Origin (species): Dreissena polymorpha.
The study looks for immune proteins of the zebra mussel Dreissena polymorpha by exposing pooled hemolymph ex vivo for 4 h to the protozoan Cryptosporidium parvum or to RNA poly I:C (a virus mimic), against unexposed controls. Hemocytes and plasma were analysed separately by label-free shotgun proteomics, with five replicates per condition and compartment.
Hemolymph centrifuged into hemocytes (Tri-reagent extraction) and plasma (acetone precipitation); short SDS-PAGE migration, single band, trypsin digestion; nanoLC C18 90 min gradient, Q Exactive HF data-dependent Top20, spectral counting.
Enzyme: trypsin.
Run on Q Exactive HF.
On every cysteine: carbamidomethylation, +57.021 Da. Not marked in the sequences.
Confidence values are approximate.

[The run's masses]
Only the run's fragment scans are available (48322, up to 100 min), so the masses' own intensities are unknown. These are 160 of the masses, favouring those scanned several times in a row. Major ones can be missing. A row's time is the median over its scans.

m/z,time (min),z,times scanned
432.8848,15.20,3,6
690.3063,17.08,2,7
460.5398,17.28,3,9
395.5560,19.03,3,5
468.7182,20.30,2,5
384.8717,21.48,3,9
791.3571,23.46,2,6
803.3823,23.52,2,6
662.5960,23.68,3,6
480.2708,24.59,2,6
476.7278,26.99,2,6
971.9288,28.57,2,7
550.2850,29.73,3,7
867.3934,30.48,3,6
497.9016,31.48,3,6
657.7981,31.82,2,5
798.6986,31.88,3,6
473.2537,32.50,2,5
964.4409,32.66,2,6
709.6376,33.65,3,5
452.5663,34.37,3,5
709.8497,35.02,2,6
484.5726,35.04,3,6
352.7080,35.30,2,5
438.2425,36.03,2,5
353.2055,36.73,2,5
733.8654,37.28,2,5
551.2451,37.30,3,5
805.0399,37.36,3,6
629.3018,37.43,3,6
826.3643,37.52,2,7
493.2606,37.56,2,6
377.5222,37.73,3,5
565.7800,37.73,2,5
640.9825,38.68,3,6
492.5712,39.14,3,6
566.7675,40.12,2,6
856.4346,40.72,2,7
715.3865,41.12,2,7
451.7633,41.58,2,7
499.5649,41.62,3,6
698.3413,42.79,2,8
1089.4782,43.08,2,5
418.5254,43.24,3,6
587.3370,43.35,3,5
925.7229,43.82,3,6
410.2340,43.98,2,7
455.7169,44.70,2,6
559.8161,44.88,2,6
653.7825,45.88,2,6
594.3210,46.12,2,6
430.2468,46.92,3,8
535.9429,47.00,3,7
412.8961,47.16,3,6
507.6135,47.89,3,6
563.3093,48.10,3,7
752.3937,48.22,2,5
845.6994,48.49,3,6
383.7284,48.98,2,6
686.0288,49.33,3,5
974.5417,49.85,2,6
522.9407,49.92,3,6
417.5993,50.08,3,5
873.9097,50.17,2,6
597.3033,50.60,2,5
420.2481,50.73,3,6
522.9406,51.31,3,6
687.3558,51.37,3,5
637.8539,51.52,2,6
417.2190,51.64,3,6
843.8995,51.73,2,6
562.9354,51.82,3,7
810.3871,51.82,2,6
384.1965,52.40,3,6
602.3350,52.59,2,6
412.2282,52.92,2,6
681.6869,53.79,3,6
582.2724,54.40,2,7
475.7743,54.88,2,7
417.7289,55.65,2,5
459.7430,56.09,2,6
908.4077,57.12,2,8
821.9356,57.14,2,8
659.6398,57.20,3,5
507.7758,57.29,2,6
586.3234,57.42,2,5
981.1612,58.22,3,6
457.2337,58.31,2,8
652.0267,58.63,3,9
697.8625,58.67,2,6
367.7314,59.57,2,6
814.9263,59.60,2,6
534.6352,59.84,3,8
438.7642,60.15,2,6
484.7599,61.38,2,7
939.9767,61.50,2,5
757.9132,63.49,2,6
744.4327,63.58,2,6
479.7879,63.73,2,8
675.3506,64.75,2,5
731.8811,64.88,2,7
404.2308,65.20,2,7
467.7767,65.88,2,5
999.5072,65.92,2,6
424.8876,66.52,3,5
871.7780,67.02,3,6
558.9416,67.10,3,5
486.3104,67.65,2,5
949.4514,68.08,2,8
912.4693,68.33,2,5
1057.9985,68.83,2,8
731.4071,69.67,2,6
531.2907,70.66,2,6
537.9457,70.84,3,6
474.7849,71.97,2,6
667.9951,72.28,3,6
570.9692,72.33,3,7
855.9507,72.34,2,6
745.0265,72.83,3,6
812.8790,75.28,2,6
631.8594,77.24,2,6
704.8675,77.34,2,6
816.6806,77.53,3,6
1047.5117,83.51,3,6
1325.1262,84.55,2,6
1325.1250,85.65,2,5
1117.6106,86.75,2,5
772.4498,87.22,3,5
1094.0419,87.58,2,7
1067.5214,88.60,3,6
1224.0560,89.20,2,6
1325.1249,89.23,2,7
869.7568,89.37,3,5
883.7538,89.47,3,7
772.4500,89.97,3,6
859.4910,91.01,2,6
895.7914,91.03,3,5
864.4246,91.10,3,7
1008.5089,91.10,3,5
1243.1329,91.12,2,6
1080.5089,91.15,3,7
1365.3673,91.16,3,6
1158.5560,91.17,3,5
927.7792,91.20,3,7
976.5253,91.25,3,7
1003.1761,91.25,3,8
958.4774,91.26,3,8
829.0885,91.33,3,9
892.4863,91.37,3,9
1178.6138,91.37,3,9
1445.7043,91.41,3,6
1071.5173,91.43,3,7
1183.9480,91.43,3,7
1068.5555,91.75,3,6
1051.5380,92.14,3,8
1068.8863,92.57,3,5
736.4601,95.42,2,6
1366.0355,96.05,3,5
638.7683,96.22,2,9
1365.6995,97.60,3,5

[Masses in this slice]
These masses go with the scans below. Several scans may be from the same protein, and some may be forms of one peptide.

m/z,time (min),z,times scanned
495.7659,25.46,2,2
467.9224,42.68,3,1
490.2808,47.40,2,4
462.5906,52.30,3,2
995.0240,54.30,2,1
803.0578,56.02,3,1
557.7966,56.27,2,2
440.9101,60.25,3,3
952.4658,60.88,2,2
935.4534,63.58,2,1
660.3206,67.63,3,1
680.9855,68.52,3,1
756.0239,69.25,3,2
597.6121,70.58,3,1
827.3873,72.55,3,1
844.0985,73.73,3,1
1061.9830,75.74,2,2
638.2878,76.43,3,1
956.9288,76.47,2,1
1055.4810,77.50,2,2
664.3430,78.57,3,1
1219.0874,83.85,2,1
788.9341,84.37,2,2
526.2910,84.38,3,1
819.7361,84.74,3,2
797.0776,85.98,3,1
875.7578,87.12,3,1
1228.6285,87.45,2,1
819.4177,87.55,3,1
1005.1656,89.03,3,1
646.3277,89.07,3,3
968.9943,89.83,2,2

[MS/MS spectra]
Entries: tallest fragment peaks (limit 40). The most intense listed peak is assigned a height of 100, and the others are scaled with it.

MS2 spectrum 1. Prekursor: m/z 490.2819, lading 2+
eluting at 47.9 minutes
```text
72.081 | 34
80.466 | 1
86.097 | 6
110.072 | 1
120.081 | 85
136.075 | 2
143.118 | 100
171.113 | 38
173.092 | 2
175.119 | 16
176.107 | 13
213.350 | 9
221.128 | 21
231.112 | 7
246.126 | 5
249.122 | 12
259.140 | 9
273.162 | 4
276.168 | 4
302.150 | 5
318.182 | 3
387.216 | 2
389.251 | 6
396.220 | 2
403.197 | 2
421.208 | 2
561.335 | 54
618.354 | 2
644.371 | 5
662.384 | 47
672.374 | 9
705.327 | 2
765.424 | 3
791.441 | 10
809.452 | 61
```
Candidate peptides:
1. AVFTATITR (confident, 99%)
Source protein: Aminopeptidase (DPMN_193970, A0A9D3Y1E4)
Identified fragments:
72.081  immonium V
86.097  immonium L/I
120.081  immonium F
143.118  a2
171.113  b2
173.092  internal TA
175.119  y1
221.128  internal FT-28
231.112  internal FT-18
249.122  internal FT
259.140  y2-17
276.168  y2
318.182  b3
389.251  y3
421.208  internal FTAT
561.335  y5
644.371  y6-18
662.384  y6
791.441  y7-18
809.452  y7

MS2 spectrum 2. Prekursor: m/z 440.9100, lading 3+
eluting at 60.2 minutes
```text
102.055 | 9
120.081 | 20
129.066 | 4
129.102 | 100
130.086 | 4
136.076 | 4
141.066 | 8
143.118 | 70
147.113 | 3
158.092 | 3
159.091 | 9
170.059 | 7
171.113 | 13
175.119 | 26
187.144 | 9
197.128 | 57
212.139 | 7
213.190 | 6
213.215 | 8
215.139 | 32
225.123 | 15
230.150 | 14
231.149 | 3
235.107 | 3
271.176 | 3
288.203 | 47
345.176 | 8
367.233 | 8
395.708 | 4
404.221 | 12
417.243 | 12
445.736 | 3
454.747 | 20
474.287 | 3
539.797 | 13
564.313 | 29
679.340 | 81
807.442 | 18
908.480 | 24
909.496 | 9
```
Candidate peptides:
1. ELGITKDFEIR (confident, 99%)
Source protein: ADF-H domain-containing protein (DPMN_095697, A0A9D4L6Z7)
Identified fragments:
102.055  a1
120.081  immonium F
143.118  internal LG-28
158.092  y1-17
171.113  internal LG
175.119  y1
212.139  internal TK-18
215.139  a2
225.123  b2-18
230.150  internal TK
271.176  y2-17
288.203  y2
345.176  internal TKD
395.708  y6-17^2
404.221  y6^2
417.243  y3
445.736  y7-18^2
454.747  y7^2
539.797  y9^2
564.313  y4
679.340  y5
807.442  y6
908.480  y7

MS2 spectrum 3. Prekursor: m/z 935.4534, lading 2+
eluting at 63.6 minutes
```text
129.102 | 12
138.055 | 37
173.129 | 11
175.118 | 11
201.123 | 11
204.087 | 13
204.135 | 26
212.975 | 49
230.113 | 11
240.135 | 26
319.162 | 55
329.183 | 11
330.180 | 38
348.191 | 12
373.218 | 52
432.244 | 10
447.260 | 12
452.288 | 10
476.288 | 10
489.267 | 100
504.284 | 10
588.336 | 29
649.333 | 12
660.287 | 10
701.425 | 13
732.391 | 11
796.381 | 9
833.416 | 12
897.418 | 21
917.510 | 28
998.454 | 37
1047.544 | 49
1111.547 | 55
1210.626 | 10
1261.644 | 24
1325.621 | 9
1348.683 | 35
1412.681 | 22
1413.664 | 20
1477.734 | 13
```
Candidate peptides:
1. VTGAESDVLTTM[Oxidation]FEPTR (confident, 99%)
Source protein: Aminopeptidase (DPMN_193970, A0A9D3Y1E4)
Identified fragments:
173.129  a2
175.118  y1
201.123  b2
230.113  internal TGA
240.135  b3-18
329.183  b4
373.218  y3
649.333  y5
660.287  b7
796.381  y6
833.416  y7-64
897.418  y7
998.454  y8
1047.544  y9-64
1111.547  y9
1210.626  y10
1261.644  y11-64
1325.621  y11
1348.683  y12-64
1412.681  y12

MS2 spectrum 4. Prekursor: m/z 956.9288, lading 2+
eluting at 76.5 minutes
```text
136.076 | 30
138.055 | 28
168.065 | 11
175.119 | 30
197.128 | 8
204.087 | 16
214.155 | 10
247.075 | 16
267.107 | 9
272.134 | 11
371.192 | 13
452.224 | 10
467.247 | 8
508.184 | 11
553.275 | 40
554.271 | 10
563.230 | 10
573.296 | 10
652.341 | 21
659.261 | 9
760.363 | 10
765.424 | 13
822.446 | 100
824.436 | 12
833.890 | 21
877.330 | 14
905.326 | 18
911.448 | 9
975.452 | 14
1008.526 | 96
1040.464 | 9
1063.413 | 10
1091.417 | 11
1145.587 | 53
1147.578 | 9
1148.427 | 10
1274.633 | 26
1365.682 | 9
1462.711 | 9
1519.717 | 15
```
Candidate peptides:
1. MDFGGMEHWGLVTYNR (confident, 99%)
Source protein: Aminopeptidase (DPMN_193970, A0A9D3Y1E4)
Identified fragments:
136.076  immonium Y
175.119  y1
247.075  b2
267.107  internal EH
272.134  y2-17
452.224  y3
508.184  b5
553.275  y4
573.296  y9^2
652.341  y5
760.363  y13^2
765.424  y6
822.446  y7
833.890  y14^2
877.330  a8
905.326  b8
1008.526  y8
1063.413  a9
1091.417  b9
1145.587  y9
1148.427  b10
1274.633  y10
1519.717  y13

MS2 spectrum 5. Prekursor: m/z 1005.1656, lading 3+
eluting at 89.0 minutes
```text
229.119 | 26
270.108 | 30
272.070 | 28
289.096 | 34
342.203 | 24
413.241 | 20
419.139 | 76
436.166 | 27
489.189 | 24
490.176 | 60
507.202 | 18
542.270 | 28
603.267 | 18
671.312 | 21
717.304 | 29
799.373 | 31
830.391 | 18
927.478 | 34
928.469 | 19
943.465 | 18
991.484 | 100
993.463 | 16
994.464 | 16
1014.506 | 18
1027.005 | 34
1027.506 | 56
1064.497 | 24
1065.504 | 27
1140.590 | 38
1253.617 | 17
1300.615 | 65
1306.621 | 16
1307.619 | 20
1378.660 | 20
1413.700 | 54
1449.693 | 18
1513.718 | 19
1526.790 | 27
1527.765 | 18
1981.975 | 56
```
Candidate peptides:
1. QCFAIDILAPGDWLLCNVKQEGFYR (confident, 99%)
Source protein: Aminopeptidase (DPMN_193970, A0A9D3Y1E4)
Identified fragments:
229.119  internal ID
270.108  internal PGD
272.070  b2-17
289.096  b2
342.203  internal IDI
413.241  internal AIDI
419.139  b3-17
436.166  b3
489.189  b4-18
490.176  b4-17
507.202  b4
542.270  y4
603.267  b5-17
671.312  y5
717.304  b6-18
799.373  y6
830.391  b7-18
927.478  y7
943.465  b8-18
991.484  y16^2
1014.506  b9-18
1027.005  y17^2
1027.506  y17^2 iso1
1140.590  y9
1300.615  y10
1413.700  y11
1526.790  y12
1981.975  y16

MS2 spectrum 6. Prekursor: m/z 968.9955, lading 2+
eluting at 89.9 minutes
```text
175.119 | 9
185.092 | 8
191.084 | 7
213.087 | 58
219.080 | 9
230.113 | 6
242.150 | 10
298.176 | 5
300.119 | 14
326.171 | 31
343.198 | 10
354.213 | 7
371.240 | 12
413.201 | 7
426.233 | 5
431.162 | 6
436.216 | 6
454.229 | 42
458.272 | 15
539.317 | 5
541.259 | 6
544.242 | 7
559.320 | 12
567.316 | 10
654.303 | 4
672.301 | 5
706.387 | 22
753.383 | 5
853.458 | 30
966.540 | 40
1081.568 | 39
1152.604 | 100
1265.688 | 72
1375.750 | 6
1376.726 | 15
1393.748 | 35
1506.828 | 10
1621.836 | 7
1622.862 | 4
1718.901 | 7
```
Candidate peptides:
1. MSPDLQIADLFFTSPVR (confident, 99%)
Source protein: Aminopeptidase (DPMN_193970, A0A9D3Y1E4)
Identified fragments:
175.119  y1
185.092  internal SP
191.084  a2
213.087  internal PD
219.080  b2
242.150  internal LQ
300.119  internal SPD
326.171  internal PDL
354.213  y3-17
371.240  y3
413.201  internal SPDL
431.162  b4
454.229  internal PDLQ
458.272  y4
544.242  b5
559.320  y5
567.316  internal PDLQI
672.301  b6
706.387  y6
853.458  y7
966.540  y8
1081.568  y9
1152.604  y10
1265.688  y11
1376.726  y12-17
1393.748  y12
1506.828  y13
1718.901  y15

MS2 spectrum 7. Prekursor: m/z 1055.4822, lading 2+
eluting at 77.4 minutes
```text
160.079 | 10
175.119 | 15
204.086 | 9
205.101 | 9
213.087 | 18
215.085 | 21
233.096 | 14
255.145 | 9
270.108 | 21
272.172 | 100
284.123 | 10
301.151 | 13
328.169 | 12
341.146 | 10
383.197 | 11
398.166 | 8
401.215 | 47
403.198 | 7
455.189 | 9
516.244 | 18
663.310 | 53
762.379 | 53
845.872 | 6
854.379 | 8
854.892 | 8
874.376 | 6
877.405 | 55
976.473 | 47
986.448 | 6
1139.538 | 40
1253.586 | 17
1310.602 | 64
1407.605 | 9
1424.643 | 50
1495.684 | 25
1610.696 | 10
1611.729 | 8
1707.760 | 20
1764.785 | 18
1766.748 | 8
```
Candidate peptides:
1. MTLGPDANGNYVDVFDEPR (confident, 99%)
Source protein: Aminopeptidase (DPMN_193970, A0A9D3Y1E4)
Identified fragments:
175.119  y1
205.101  a2
213.087  internal PD
215.085  b2-18
233.096  b2
255.145  y2-17
270.108  internal GPD
272.172  y2
284.123  internal PDA
328.169  b3-18
341.146  internal GPDA
398.166  internal PDAN
401.215  y3
403.198  b4
455.189  internal PDANG
516.244  y4
663.310  y5
762.379  y6
845.872  y15-17^2
854.379  y15^2
874.376  y16-17^2
877.405  y7
976.473  y8
1139.538  y9
1253.586  y10
1310.602  y11
1424.643  y12
1495.684  y13
1610.696  y14
1707.760  y15
1764.785  y16

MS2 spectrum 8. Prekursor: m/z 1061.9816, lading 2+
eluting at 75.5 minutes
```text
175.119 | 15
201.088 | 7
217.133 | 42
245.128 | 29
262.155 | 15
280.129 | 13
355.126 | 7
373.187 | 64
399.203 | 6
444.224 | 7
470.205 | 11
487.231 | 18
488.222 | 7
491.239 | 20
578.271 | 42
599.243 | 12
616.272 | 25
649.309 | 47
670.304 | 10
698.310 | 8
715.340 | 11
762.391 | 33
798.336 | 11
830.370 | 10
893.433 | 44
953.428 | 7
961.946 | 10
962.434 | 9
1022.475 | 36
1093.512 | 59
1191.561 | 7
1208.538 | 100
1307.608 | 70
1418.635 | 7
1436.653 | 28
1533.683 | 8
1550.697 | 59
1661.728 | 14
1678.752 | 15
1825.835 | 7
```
Candidate peptides:
1. EAPFQNEVDAEMLASGCVR (confident, 99%)
Source protein: Aminopeptidase (DPMN_193970, A0A9D3Y1E4)
Identified fragments:
175.119  y1
201.088  b2
217.133  internal PF-28
245.128  internal PF
280.129  b3-18
373.187  internal PFQ
444.224  internal APFQ
487.231  internal PFQN
491.239  y4
578.271  y5
616.272  internal PFQNE
649.309  y6
715.340  internal PFQNEV
762.391  y7
798.336  b7-18
893.433  y8
953.428  y17-17^2
961.946  y17^2
1022.475  y9
1093.512  y10
1208.538  y11
1307.608  y12
1418.635  y13-18
1436.653  y13
1550.697  y14
1661.728  y15-17
1678.752  y15
1825.835  y16

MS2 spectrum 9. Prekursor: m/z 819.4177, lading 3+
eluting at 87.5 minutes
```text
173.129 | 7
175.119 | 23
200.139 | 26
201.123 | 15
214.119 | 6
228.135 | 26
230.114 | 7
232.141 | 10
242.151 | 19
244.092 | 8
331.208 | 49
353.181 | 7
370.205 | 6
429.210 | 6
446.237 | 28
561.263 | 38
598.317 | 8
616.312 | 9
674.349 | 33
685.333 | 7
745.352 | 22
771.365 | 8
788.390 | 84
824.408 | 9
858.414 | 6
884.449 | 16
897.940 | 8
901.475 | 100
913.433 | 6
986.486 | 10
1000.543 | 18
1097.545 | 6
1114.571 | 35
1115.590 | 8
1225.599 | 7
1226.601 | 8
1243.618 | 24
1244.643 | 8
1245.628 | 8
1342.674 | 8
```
Candidate peptides:
1. ISTQWELQQVENVLNIDDVGR (confident, 99%)
Source protein: Aminopeptidase (DPMN_193970, A0A9D3Y1E4)
Identified fragments:
173.129  a2
175.119  y1
200.139  internal QV-28
201.123  b2
214.119  internal NV
228.135  internal QV
230.114  internal TQ
232.141  y2
242.151  internal LQ
244.092  internal EN
331.208  y3
429.210  y4-17
446.237  y4
561.263  y5
616.312  b5
674.349  y6
745.352  b6
771.365  y7-17
788.390  y7
884.449  y8-17
901.475  y8
986.486  b8
1000.543  y9
1226.601  y11-17
1243.618  y11
1342.674  b11

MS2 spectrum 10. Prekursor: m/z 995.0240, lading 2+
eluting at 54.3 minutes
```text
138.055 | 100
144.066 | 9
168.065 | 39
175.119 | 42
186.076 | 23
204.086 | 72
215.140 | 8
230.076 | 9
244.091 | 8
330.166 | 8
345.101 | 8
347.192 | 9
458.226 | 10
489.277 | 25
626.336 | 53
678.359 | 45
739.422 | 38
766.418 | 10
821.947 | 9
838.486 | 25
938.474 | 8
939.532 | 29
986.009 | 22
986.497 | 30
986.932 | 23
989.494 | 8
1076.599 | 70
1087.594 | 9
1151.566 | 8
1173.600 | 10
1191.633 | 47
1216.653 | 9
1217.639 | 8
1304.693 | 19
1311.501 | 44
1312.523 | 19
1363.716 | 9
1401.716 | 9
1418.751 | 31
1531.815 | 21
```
Candidate peptides:
1. LTDQLNLDHTVIHSINR (probable, 90%)
Source protein: Aminopeptidase (DPMN_193970, A0A9D3Y1E4)
Identified fragments:
175.119  y1
215.140  b2
244.091  internal DQ
330.166  b3
458.226  b4
489.277  y4
626.336  y5
739.422  y6
766.418  y13^2
821.947  y14-17^2
838.486  y7
938.474  y16^2
939.532  y8
986.009  p-18^2
986.497  p-17^2
1076.599  y9
1151.566  b10
1173.600  y10-18
1191.633  y10
1304.693  y11
1363.716  b12
1401.716  y12-17
1418.751  y12
1531.815  y13

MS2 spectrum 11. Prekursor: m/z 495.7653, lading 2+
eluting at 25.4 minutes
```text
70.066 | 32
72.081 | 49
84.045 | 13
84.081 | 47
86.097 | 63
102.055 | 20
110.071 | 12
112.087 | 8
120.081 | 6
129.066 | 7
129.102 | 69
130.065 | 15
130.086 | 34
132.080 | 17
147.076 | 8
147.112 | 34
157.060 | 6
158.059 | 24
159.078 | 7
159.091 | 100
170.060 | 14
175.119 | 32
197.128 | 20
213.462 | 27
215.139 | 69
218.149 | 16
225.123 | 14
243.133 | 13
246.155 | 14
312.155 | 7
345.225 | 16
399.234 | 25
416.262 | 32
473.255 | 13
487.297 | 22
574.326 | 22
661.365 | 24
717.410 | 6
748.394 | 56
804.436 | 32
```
Candidate peptides:
1. ELSSSAAVAR (confident, 99%)
Source protein: NTR domain-containing protein (DPMN_133450, A0A9D4FX10)
Identified fragments:
72.081  immonium V
84.045  immonium E-18
86.097  immonium L/I
102.055  a1
112.087  immonium R-17
159.078  internal SA
175.119  y1
215.139  a2
225.123  b2-18
243.133  b2
246.155  y2
312.155  b3-18
345.225  y3
399.234  y4-17
416.262  y4
487.297  y5
574.326  y6
661.365  y7
748.394  y8

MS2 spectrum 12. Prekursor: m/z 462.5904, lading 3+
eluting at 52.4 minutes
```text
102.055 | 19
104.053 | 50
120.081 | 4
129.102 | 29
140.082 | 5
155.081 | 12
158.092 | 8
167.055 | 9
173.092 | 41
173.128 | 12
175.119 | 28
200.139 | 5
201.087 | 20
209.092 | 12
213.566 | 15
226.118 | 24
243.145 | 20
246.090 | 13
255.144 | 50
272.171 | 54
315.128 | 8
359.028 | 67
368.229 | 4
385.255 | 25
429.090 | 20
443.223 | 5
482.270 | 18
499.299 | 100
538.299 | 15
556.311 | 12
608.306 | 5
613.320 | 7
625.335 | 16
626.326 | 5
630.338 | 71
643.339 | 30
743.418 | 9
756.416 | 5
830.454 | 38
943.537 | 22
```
Candidate peptides:
1. AENKISIMNLPR (confident, 99%)
Source protein: Aminopeptidase (DPMN_193970, A0A9D3Y1E4)
Identified fragments:
102.055  immonium E
104.053  immonium M
158.092  y1-17
173.092  a2
175.119  y1
201.087  b2
243.145  internal NK
246.090  internal MN
255.144  y2-17
272.171  y2
315.128  b3
368.229  y3-17
385.255  y3
443.223  b4
482.270  y4-17
499.299  y4
538.299  b5-18
556.311  b5
625.335  b6-18
630.338  y5
643.339  b6
743.418  y6
756.416  b7
830.454  y7
943.537  y8

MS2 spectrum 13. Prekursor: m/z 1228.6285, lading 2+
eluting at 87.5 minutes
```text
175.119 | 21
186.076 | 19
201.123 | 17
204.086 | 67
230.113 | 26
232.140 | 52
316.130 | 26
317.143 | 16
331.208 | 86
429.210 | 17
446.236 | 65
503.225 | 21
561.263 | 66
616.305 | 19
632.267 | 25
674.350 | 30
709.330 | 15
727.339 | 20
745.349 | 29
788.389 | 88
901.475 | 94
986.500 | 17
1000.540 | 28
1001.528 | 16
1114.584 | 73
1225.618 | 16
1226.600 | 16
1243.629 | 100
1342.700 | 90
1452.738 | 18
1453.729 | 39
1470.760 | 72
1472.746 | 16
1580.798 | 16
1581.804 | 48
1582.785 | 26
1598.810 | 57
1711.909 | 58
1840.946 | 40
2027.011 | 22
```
Same neutral mass as scan 9, in a different charge state and at about the same time. Recurring here: that scan's y3, y4, y5, y6, y7, y8, y9 and y11.
Candidate peptides:
1. ISTQWELQQVENVLNIDDVGR (confident, 99%)
Source protein: Aminopeptidase (DPMN_193970, A0A9D3Y1E4)
Identified fragments:
175.119  y1
201.123  b2
230.113  internal TQ
232.140  y2
316.130  internal WE
317.143  internal STQ
331.208  y3
429.210  y4-17
446.236  y4
503.225  internal STQW
561.263  y5
616.305  b5
674.350  y6
727.339  b6-18
745.349  b6
788.389  y7
901.475  y8
986.500  b8
1000.540  y9
1114.584  y10
1225.618  y11-18
1226.600  y11-17
1243.629  y11
1342.700  y12
1452.738  y13-18
1453.729  y13-17
1470.760  y13
1580.798  y14-18
1581.804  y14-17
1598.810  y14
1711.909  y15
1840.946  y16
2027.011  y17

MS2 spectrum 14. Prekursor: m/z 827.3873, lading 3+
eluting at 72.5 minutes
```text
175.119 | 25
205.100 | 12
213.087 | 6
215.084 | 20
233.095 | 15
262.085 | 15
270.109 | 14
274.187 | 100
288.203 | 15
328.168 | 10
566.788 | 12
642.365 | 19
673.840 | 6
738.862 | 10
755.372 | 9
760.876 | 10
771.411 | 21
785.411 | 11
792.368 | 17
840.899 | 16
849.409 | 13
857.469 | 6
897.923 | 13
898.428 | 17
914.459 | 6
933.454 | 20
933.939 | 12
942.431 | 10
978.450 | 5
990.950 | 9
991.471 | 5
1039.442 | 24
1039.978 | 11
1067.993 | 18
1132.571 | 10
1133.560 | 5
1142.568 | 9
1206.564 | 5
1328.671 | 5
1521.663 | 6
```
Compared with scan 7, the neutral mass is about 370.19 Da heavier. The peaks in common include scan 7's b2 and y1. Moved by the same mass: that scan's y2 to 642.365 (y5 here), y3 to 771.411 (y6 here), y6 to 1132.571 (y9 here).
Candidate peptides:
1. MTLGPDANGNYVDVFDEPRDVR (confident, 99%)
Source protein: Aminopeptidase (DPMN_193970, A0A9D3Y1E4)
Identified fragments:
175.119  y1
205.100  a2
213.087  internal PD
215.084  b2-18
233.095  b2
270.109  internal GPD
274.187  y2
328.168  b3-18
566.788  y9^2
642.365  y5
673.840  y11^2
755.372  y12^2
771.411  y6
840.899  y14^2
897.923  y15^2
898.428  y15^2 iso1
933.454  y16^2
990.950  y17^2
1067.993  y19^2
1132.571  y9
1328.671  y11-18

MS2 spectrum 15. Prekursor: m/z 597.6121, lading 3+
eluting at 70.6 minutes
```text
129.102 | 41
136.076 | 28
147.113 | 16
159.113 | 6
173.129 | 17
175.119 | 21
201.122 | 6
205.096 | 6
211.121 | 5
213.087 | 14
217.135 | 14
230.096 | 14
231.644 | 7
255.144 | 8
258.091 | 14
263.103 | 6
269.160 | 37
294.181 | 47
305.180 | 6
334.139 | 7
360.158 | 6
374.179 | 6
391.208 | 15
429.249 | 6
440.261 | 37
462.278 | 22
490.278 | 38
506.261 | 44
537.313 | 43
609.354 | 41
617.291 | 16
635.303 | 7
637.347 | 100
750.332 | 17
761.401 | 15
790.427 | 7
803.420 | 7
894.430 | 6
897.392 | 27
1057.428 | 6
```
Candidate peptides:
1. ARYVFPCFDEPDFK (confident, 99%)
Source protein: Aminopeptidase (DPMN_193970, A0A9D3Y1E4)
Identified fragments:
129.102  y1-18
136.076  immonium Y
147.113  y1
211.121  b2-17
213.087  internal PD
230.096  internal PC-28
258.091  internal PC
263.103  internal FD
294.181  y2
374.179  b3-17
391.208  b3
490.278  b4
506.261  y4
609.354  a5
617.291  y5-18
635.303  y5
637.347  b5
750.332  y6
894.430  b7
897.392  y7
1057.428  y8

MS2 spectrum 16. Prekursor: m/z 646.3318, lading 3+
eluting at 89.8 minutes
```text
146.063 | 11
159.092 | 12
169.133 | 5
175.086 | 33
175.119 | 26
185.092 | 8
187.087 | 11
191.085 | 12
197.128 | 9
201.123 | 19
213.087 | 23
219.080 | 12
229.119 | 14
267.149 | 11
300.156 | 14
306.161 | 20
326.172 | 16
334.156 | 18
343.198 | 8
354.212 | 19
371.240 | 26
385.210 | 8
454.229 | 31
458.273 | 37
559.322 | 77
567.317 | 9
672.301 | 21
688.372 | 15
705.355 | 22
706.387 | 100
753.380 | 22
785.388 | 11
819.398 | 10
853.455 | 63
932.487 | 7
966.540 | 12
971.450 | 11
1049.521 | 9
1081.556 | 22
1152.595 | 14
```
Same neutral mass as scan 6, in a different charge state and at about the same time. Shared peaks include that scan's y1, y3, y4, y5, y6, y7, y8 and y10.
Candidate peptides:
1. MSPDLQIADLFFTSPVR (confident, 99%)
Source protein: Aminopeptidase (DPMN_193970, A0A9D3Y1E4)
Identified fragments:
169.133  internal PV-28
175.119  y1
185.092  internal SP
191.085  a2
197.128  internal PV
201.123  internal DL-28
213.087  internal PD
219.080  b2
229.119  internal DL
300.156  internal IAD
326.172  internal PDL
354.212  y3-17
371.240  y3
385.210  internal TSPV
454.229  internal PDLQ
458.273  y4
559.322  y5
567.317  internal PDLQI
672.301  b6
688.372  y6-18
706.387  y6
785.388  b7
853.455  y7
966.540  y8
971.450  b9
1152.595  y10

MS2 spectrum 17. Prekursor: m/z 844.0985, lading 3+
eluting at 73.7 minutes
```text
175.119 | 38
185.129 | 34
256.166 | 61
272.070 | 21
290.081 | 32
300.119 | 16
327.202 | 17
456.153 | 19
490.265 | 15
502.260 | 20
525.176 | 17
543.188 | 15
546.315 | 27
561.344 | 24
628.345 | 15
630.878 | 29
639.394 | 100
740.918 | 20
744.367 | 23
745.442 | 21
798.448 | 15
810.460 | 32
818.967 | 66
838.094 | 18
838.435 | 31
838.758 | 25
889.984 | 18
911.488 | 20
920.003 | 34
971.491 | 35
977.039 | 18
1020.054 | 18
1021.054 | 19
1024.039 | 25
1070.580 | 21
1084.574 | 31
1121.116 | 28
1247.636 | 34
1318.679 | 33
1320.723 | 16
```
Candidate peptides:
1. ECTTSLSDFPDIRLPGALRPER (probable, 90%)
Source protein: Aminopeptidase (DPMN_193970, A0A9D3Y1E4)
Identified fragments:
175.119  y1
185.129  internal AL
272.070  b2-18
290.081  b2
630.878  y11-17^2
639.394  y11^2
745.442  y13^2
810.460  y14-17^2
818.967  y14^2
838.094  p-18^3
838.435  p-18^3 iso1
911.488  y16-17^2
920.003  y16^2
1020.054  y18^2
1070.580  y19^2
1121.116  y20^2

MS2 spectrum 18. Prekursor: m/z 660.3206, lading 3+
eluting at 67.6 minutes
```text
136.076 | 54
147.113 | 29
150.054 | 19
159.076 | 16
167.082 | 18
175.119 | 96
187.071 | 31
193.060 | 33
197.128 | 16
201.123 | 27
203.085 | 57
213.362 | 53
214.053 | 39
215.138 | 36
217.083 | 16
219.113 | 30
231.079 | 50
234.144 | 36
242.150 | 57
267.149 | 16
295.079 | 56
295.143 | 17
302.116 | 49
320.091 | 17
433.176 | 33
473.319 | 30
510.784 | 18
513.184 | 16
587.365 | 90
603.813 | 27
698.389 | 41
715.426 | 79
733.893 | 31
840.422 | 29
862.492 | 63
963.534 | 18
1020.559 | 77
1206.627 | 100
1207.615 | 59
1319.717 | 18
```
Candidate peptides:
1. M[Oxidation]M[Oxidation]AFFLGEGTFQNGLKR (confident, 99%)
Source protein: Aminopeptidase (DPMN_193970, A0A9D3Y1E4)
Identified fragments:
159.076  internal GT
175.119  y1
187.071  internal GE
219.113  internal AF
231.079  b2-64
267.149  internal FF-28
295.079  b2
295.143  internal FF
302.116  b3-64
473.319  y4
510.784  y9^2
513.184  b4
587.365  y5
603.813  y11^2
698.389  y6-17
715.426  y6
733.893  y13^2
862.492  y7
963.534  y8
1020.559  y9
1206.627  y11
1319.717  y12

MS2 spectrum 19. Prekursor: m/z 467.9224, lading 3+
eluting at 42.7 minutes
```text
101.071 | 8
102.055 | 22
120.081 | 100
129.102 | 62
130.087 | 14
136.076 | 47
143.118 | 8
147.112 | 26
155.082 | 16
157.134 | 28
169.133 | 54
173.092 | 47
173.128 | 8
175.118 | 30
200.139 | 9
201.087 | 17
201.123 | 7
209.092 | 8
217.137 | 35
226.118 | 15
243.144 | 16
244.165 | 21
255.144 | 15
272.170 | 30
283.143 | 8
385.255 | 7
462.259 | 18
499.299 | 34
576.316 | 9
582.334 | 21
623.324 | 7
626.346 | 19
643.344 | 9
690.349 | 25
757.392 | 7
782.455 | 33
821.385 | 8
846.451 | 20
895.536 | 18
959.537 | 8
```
Compared with scan 12, the neutral mass is about 16.00 Da heavier. Shared peaks include that scan's b2, b6, y1, y2, y3 and y4. Moved by the same mass: scan 12's y7 to 846.451, y8 to 959.537.
Candidate peptides:
1. AENKISIM[Oxidation]NLPR (confident, 99%)
Source protein: Aminopeptidase (DPMN_193970, A0A9D3Y1E4)
Identified fragments:
102.055  immonium E
173.092  a2
175.118  y1
201.087  b2
255.144  y2-17
272.170  y2
385.255  y3
499.299  y4
582.334  y5-64
643.344  b6
782.455  y7-64
846.451  y7
895.536  y8-64
959.537  y8

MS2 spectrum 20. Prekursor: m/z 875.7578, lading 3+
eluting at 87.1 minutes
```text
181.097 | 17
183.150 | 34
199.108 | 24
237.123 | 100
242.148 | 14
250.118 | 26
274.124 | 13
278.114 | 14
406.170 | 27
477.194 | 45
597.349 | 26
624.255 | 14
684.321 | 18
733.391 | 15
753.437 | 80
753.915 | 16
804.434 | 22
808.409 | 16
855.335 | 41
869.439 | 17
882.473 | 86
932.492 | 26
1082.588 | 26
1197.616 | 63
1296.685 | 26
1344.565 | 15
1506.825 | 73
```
Candidate peptides:
1. TYPTYDFACPIVDSIEGVTHALR (probable, 90%)
Source protein: glutamate--tRNA ligase (DPMN_099583, A0A9D4LF73)
Identified fragments:
181.097  internal PT-18
199.108  internal PT
237.123  a2
477.194  internal PTYD
597.349  y5
753.437  y7
753.915  y14^2
869.439  y16^2
882.473  y8
1082.588  y10
1197.616  y11
1296.685  y12
1506.825  y14

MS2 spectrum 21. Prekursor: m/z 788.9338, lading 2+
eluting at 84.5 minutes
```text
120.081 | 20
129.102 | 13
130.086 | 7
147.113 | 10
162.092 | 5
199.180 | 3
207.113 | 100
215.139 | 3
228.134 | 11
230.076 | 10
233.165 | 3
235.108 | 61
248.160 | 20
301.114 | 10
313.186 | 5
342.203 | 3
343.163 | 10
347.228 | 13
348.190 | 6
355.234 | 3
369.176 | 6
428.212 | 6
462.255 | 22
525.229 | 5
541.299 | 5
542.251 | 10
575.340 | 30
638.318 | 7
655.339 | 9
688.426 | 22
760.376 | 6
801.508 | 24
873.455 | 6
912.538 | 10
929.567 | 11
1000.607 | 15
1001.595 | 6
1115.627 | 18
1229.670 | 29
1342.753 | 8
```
Candidate peptides:
1. SFINDAQLILDVTK (confident, 99%)
Source protein: Aminopeptidase (DPMN_193970, A0A9D3Y1E4)
Identified fragments:
120.081  immonium F
129.102  y1-18
130.086  y1-17
147.113  y1
207.113  a2
228.134  internal IN
230.076  internal ND
235.108  b2
248.160  y2
301.114  internal NDA
313.186  internal AQL
342.203  internal ILD
343.163  internal IND
347.228  y3
348.190  b3
355.234  internal QLI
428.212  internal DAQL
462.255  y4
575.340  y5
688.426  y6
801.508  y7
912.538  y8-17
929.567  y8
1000.607  y9
1229.670  y11
1342.753  y12

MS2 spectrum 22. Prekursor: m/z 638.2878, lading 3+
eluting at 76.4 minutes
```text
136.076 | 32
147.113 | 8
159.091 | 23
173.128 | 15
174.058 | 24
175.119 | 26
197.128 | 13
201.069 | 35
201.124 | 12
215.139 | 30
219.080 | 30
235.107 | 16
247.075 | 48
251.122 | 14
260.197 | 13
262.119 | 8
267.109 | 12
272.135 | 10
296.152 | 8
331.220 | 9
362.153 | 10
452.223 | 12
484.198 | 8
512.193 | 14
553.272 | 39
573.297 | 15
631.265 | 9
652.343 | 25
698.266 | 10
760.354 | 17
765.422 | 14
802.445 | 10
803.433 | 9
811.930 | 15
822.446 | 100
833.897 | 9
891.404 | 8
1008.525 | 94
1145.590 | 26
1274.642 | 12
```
The same neutral mass as scan 4, in a different charge state and at about the same time. Shared peaks include scan 4's y6, y7, y8, y9, y9^2, y10, y13^2 and y14^2.
Candidate peptides:
1. MDFGGMEHWGLVTYNR (confident, 99%)
Source protein: Aminopeptidase (DPMN_193970, A0A9D3Y1E4)
Identified fragments:
136.076  immonium Y
159.091  immonium W
173.128  internal VT-28
175.119  y1
201.124  internal VT
219.080  a2
247.075  b2
262.119  internal FGG
267.109  internal EH
272.135  y2-17
452.223  y3
553.272  y4
573.297  y9^2
631.265  b11^2
652.343  y5
760.354  y13^2
765.422  y6
822.446  y7
833.897  y14^2
891.404  y15^2
1008.525  y8
1145.590  y9
1274.642  y10

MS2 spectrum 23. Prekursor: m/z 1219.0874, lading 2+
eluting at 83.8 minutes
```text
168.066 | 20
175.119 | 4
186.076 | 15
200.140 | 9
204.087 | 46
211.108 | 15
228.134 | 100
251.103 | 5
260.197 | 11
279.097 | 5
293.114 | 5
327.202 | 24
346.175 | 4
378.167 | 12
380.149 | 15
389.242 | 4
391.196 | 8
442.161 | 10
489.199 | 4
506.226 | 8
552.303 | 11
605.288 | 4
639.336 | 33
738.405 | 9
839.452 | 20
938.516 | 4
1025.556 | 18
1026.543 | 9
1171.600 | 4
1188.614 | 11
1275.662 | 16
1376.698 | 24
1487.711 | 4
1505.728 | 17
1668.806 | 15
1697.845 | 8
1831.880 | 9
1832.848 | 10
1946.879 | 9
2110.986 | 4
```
Candidate peptides: unidentified

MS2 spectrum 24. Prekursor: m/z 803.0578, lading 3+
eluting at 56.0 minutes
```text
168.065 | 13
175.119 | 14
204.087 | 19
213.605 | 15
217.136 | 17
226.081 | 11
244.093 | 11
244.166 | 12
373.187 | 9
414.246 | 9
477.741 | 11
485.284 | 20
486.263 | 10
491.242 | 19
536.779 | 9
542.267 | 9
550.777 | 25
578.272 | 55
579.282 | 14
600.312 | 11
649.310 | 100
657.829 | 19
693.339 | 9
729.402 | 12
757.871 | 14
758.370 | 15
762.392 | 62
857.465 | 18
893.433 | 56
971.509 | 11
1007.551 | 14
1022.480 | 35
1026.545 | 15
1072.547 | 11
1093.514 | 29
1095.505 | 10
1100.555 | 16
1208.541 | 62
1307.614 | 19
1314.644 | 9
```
Compared with scan 8, the neutral mass is about 284.20 Da heavier. Recurring here: that scan's y5, y6, y7, y8, y9, y10, y11 and y12. Shifted by that mass: scan 8's b2 to 485.284 (b4 here).
Candidate peptides:
1. RKEAPFQNEVDAEMLASGCVR (confident, 99%)
Source protein: Aminopeptidase (DPMN_193970, A0A9D3Y1E4)
Identified fragments:
175.119  y1
226.081  internal NE-18
244.093  internal NE
373.187  y7-17^2
414.246  b3
477.741  b8-17^2
485.284  b4
486.263  b8^2
491.242  y4
542.267  b9-17^2
550.777  b9^2
578.272  y5
600.312  b10^2
649.310  y6
657.829  b11^2
693.339  b12^2
729.402  b6
757.871  b13^2
758.370  b13^2 iso1
762.392  y7
857.465  b7
893.433  y8
971.509  b8
1022.480  y9
1072.547  a9
1093.514  y10
1100.555  b9
1208.541  y11
1307.614  y12
1314.644  b11

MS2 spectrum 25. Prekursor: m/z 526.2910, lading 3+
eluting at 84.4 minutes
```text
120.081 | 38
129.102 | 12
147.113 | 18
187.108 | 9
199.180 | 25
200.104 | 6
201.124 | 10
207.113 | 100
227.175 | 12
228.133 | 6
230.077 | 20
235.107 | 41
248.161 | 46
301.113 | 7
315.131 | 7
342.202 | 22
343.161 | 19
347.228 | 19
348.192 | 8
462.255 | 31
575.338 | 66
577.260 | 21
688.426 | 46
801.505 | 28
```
The same neutral mass as scan 21, at another charge and at about the same time. Recurring here: that scan's b3, y1, y2, y3, y4, y5, y6 and y7.
Candidate peptides:
1. SFINDAQLILDVTK (confident, 99%)
Source protein: Aminopeptidase (DPMN_193970, A0A9D3Y1E4)
Identified fragments:
120.081  immonium F
129.102  y1-18
147.113  y1
199.180  internal LI-28
200.104  internal AQ
201.124  internal VT
207.113  a2
227.175  internal LI
228.133  internal IN
230.077  internal ND
235.107  b2
248.161  y2
301.113  internal NDA
315.131  internal DAQ
342.202  internal ILD
343.161  internal IND
347.228  y3
348.192  b3
462.255  y4
575.338  y5
577.260  b5
688.426  y6
801.505  y7

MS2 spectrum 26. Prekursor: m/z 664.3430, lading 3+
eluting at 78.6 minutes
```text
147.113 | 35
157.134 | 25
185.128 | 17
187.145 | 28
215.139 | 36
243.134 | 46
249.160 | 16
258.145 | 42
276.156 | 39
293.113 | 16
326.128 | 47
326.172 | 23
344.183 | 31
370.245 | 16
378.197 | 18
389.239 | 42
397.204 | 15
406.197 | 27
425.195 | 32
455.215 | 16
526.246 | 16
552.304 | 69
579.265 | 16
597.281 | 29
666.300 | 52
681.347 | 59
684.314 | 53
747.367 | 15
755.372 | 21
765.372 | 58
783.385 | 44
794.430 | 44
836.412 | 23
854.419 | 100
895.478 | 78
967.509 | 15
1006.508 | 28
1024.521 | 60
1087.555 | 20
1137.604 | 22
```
Candidate peptides:
1. MGHVTASVALETLEYLEK (confident, 99%)
Source protein: Aminopeptidase (DPMN_193970, A0A9D3Y1E4)
Identified fragments:
147.113  y1
157.134  internal AL-28
185.128  internal AL
187.145  internal TL-28
215.139  internal TL
243.134  internal LE
258.145  y2-18
276.156  y2
293.113  internal EY
326.128  b3
326.172  internal LET-18
344.183  internal LET
389.239  y3
397.204  a4
406.197  internal LEY
425.195  b4
526.246  b5
552.304  y4
579.265  b6-18
597.281  b6
666.300  b7-18
681.347  y5
684.314  b7
765.372  b8-18
783.385  b8
794.430  y6
836.412  b9-18
854.419  b9
895.478  y7
967.509  b10
1006.508  y8-18
1024.521  y8
1137.604  y9

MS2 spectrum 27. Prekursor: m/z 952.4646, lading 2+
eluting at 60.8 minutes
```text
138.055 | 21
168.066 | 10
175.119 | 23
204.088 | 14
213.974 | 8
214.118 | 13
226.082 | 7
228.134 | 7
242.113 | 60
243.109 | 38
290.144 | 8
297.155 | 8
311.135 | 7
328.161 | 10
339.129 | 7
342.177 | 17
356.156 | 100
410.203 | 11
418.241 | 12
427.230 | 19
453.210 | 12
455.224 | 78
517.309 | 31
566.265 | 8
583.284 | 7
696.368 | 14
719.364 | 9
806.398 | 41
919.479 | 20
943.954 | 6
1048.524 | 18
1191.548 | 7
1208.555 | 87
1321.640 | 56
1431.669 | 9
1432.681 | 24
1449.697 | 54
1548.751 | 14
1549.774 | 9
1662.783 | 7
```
Candidate peptides:
1. [Acetyl]-AQNVQICEISSDVKDR (confident, 99%)
Source protein: ADF-H domain-containing protein (DPMN_095697, A0A9D4L6Z7)
Identified fragments:
175.119  y1
214.118  a2
228.134  internal VQ
242.113  b2
243.109  internal QN
290.144  y2
328.161  a3
339.129  b3-17
342.177  internal QNV
356.156  b3
418.241  y3
427.230  a4
455.224  b4
517.309  y4
583.284  b5
696.368  b6
719.364  y6
806.398  y7
919.479  y8
943.954  p-17^2
1048.524  y9
1208.555  y10
1321.640  y11
1432.681  y12-17
1449.697  y12
1548.751  y13

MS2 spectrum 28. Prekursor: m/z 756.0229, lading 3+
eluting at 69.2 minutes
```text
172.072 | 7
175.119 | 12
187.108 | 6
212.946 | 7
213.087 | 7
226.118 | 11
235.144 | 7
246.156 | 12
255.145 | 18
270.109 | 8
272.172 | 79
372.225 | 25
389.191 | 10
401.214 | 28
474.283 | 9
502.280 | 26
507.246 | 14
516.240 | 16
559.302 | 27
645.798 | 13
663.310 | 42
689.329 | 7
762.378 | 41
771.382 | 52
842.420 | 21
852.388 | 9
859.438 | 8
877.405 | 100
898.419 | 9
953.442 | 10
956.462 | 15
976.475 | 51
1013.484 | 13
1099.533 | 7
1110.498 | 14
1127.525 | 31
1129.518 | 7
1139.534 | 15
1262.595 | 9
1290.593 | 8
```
Relative to scan 7, this peptide measures about 156.10 Da heavier. Recurring here: scan 7's y2, y3, y4, y5, y6, y7, y8 and y9. Shifted by that mass: that scan's b4 to 559.302 (b5 here).
Candidate peptides:
1. RMTLGPDANGNYVDVFDEPR (confident, 99%)
Source protein: Aminopeptidase (DPMN_193970, A0A9D3Y1E4)
Identified fragments:
172.072  internal NG
175.119  y1
213.087  internal PD
255.145  y2-17
270.109  internal GPD
272.172  y2
401.214  y3
474.283  a4
502.280  b4
507.246  b10^2
516.240  y4
559.302  b5
645.798  b12^2
663.310  y5
762.378  y6
771.382  b7
842.420  b8
877.405  y7
956.462  b9
976.475  y8
1013.484  b10
1099.533  a11
1110.498  b11-17
1127.525  b11
1139.534  y9
1262.595  a12
1290.593  b12

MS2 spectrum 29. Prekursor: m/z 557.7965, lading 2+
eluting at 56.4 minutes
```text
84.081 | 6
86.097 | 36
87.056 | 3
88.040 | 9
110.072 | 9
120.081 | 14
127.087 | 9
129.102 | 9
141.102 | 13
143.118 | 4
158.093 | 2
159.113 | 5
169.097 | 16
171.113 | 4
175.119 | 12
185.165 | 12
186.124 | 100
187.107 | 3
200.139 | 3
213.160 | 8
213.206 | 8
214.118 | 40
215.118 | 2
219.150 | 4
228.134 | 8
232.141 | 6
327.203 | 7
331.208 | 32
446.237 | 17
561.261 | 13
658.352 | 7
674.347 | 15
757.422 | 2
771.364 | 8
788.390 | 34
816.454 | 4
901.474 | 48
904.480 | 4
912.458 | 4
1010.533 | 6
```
Compared with scan 9, this peptide measures about 1341.65 Da lighter. Recurring here: that scan's y1, y2, y3, y4, y5, y6, y7 and y8.
Candidate peptides:
1. NVLNIDDVGR (confident, 99%)
Source protein: Aminopeptidase (DPMN_193970, A0A9D3Y1E4)
Identified fragments:
86.097  immonium L/I
87.056  a1
88.040  immonium D
158.093  y1-17
175.119  y1
185.165  internal VL-28
186.124  a2
200.139  internal LN-28
213.160  internal VL
214.118  b2
228.134  internal LN
232.141  y2
327.203  b3
331.208  y3
446.237  y4
561.261  y5
674.347  y6
771.364  y7-17
788.390  y7
901.474  y8

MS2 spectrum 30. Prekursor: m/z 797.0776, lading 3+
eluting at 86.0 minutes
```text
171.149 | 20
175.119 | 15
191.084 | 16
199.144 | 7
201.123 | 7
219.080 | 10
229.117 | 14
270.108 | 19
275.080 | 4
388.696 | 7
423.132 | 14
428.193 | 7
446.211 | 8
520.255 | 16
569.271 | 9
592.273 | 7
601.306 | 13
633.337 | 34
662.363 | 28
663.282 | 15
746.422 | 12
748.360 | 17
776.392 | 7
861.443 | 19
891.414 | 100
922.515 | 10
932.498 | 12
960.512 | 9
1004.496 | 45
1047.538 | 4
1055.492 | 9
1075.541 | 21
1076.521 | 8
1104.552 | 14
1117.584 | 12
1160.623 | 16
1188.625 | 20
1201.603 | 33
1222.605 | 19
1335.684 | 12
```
Candidate peptides:
1. RQCFAIDILAPGDWLLCNVK (confident, 99%)
Source protein: Aminopeptidase (DPMN_193970, A0A9D3Y1E4)
Identified fragments:
201.123  internal ID-28
229.117  internal ID
270.108  internal PGD
275.080  internal CN
388.696  b6^2
446.211  b7^2
520.255  y4
569.271  internal PGDWL
592.273  b4
601.306  y10^2
633.337  y5
746.422  y6
776.392  b6
891.414  b7
932.498  y7
1004.496  b8
1047.538  y8
1104.552  y9
1117.584  b9
1160.623  a10
1188.625  b10
1201.603  y10

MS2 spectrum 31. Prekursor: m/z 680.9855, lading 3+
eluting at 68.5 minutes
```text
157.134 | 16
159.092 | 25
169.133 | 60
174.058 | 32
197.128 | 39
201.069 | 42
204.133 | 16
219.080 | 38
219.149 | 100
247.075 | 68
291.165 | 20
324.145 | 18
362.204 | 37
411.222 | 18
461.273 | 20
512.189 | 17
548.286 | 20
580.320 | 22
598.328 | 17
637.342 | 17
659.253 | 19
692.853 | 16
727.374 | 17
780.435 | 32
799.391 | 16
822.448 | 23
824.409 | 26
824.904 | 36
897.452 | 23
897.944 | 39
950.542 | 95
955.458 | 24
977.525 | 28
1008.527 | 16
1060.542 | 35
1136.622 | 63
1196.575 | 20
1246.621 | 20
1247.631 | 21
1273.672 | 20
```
Relative to scan 4, this peptide measures about 128.09 Da heavier. Recurring here: scan 4's b2. Shifted by that mass: scan 4's y3 to 580.320 (y4 here), y5 to 780.435 (y6 here), y7 to 950.542 (y8 here), y8 to 1136.622 (y9 here), y9 to 1273.672 (y10 here).
Candidate peptides:
1. MDFGGMEHWGLVTYNRK (confident, 99%)
Source protein: Aminopeptidase (DPMN_193970, A0A9D3Y1E4)
Identified fragments:
159.092  immonium W
219.080  a2
247.075  b2
580.320  y4
637.342  y10^2
692.853  y11-18^2
780.435  y6
824.409  y14^2
824.904  y14^2 iso1
897.944  y15^2
950.542  y8
955.458  y16^2
1136.622  y9
1273.672  y10
Further peaks fit a co-eluting peptide: FVPVVDHWGYIEHVASGK, 3+, precursor 680.68. Ions: y2 204.133, y3 291.165, y4 362.204, y5 461.273, y6 598.328, y7 727.374, y10 1060.542, y11 1246.621

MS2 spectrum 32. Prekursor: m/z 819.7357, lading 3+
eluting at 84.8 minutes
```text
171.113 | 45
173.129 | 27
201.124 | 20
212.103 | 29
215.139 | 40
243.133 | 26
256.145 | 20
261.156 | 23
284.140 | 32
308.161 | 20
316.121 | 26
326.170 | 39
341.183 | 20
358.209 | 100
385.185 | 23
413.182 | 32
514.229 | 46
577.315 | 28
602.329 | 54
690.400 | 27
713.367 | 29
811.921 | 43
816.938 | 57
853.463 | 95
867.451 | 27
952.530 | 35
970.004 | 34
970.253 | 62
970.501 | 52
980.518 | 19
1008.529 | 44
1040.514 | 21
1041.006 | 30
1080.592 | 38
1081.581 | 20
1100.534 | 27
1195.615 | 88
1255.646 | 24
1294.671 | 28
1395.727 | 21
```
Candidate peptides:
1. TPWEIMESLDFQLHQPFPNK (probable, 90%)
Source protein: Aminopeptidase (DPMN_193970, A0A9D3Y1E4)
Identified fragments:
171.113  a2
261.156  y2
341.183  y3-17
358.209  y3
385.185  b3
413.182  internal PWE
514.229  b4
602.329  y5
713.367  y6-17
867.451  y7
980.518  y8
1255.646  y10

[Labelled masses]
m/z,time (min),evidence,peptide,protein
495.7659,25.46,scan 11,ELSSSAAVAR,NTR domain-containing protein (A0A9D4FX10)
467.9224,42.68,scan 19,AENKISIM[Oxidation]NLPR,Aminopeptidase (A0A9D3Y1E4)
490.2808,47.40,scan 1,AVFTATITR,Aminopeptidase (A0A9D3Y1E4)
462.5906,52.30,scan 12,AENKISIMNLPR,Aminopeptidase (A0A9D3Y1E4)
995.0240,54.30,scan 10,LTDQLNLDHTVIHSINR,Aminopeptidase (A0A9D3Y1E4)
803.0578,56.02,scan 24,RKEAPFQNEVDAEMLASGCVR,Aminopeptidase (A0A9D3Y1E4)
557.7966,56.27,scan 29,NVLNIDDVGR,Aminopeptidase (A0A9D3Y1E4)
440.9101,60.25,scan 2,ELGITKDFEIR,ADF-H domain-containing protein (A0A9D4L6Z7)
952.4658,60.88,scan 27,[Acetyl]-AQNVQICEISSDVKDR,ADF-H domain-containing protein (A0A9D4L6Z7)
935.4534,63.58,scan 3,VTGAESDVLTTM[Oxidation]FEPTR,Aminopeptidase (A0A9D3Y1E4)
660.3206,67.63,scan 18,M[Oxidation]M[Oxidation]AFFLGEGTFQNGLKR,Aminopeptidase (A0A9D3Y1E4)
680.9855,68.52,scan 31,MDFGGMEHWGLVTYNRK,Aminopeptidase (A0A9D3Y1E4)
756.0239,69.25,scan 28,RMTLGPDANGNYVDVFDEPR,Aminopeptidase (A0A9D3Y1E4)
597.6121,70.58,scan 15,ARYVFPCFDEPDFK,Aminopeptidase (A0A9D3Y1E4)
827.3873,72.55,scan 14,MTLGPDANGNYVDVFDEPRDVR,Aminopeptidase (A0A9D3Y1E4)
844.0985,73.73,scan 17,ECTTSLSDFPDIRLPGALRPER,Aminopeptidase (A0A9D3Y1E4)
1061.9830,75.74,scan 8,EAPFQNEVDAEMLASGCVR,Aminopeptidase (A0A9D3Y1E4)
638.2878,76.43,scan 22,MDFGGMEHWGLVTYNR,Aminopeptidase (A0A9D3Y1E4)
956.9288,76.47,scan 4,MDFGGMEHWGLVTYNR,Aminopeptidase (A0A9D3Y1E4)
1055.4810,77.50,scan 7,MTLGPDANGNYVDVFDEPR,Aminopeptidase (A0A9D3Y1E4)
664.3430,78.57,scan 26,MGHVTASVALETLEYLEK,Aminopeptidase (A0A9D3Y1E4)
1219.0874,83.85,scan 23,unlabelled,-
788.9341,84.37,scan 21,SFINDAQLILDVTK,Aminopeptidase (A0A9D3Y1E4)
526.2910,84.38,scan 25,SFINDAQLILDVTK,Aminopeptidase (A0A9D3Y1E4)
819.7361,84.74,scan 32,TPWEIMESLDFQLHQPFPNK,Aminopeptidase (A0A9D3Y1E4)
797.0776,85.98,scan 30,RQCFAIDILAPGDWLLCNVK,Aminopeptidase (A0A9D3Y1E4)
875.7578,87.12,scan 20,TYPTYDFACPIVDSIEGVTHALR,glutamate--tRNA ligase (A0A9D4LF73)
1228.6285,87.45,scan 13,ISTQWELQQVENVLNIDDVGR,Aminopeptidase (A0A9D3Y1E4)
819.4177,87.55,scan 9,ISTQWELQQVENVLNIDDVGR,Aminopeptidase (A0A9D3Y1E4)
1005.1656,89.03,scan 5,QCFAIDILAPGDWLLCNVKQEGFYR,Aminopeptidase (A0A9D3Y1E4)
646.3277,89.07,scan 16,MSPDLQIADLFFTSPVR,Aminopeptidase (A0A9D3Y1E4)
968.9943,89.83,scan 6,MSPDLQIADLFFTSPVR,Aminopeptidase (A0A9D3Y1E4)

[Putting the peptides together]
- Scans 1, 3, 4, 5, 6, 7, 8, 9, 10, 12, 13, 14, 15, 16, 17, 18, 19, 21, 22, 24, 25, 26, 28, 29, 30, 31 and 32: 22 peptides of Aminopeptidase (DPMN_193970, A0A9D3Y1E4). These scans cover residues 31-52, 241-315, 347-360, 387-403, 461-477, 522-538, 648-673, 684-700, 713-730, 845-885 and 934-954 of its 987 residues.
- Scans 2 and 27: 2 peptides of ADF-H domain-containing protein (DPMN_095697, A0A9D4L6Z7). These scans cover residues 2-17 and 114-124 of its 142 residues.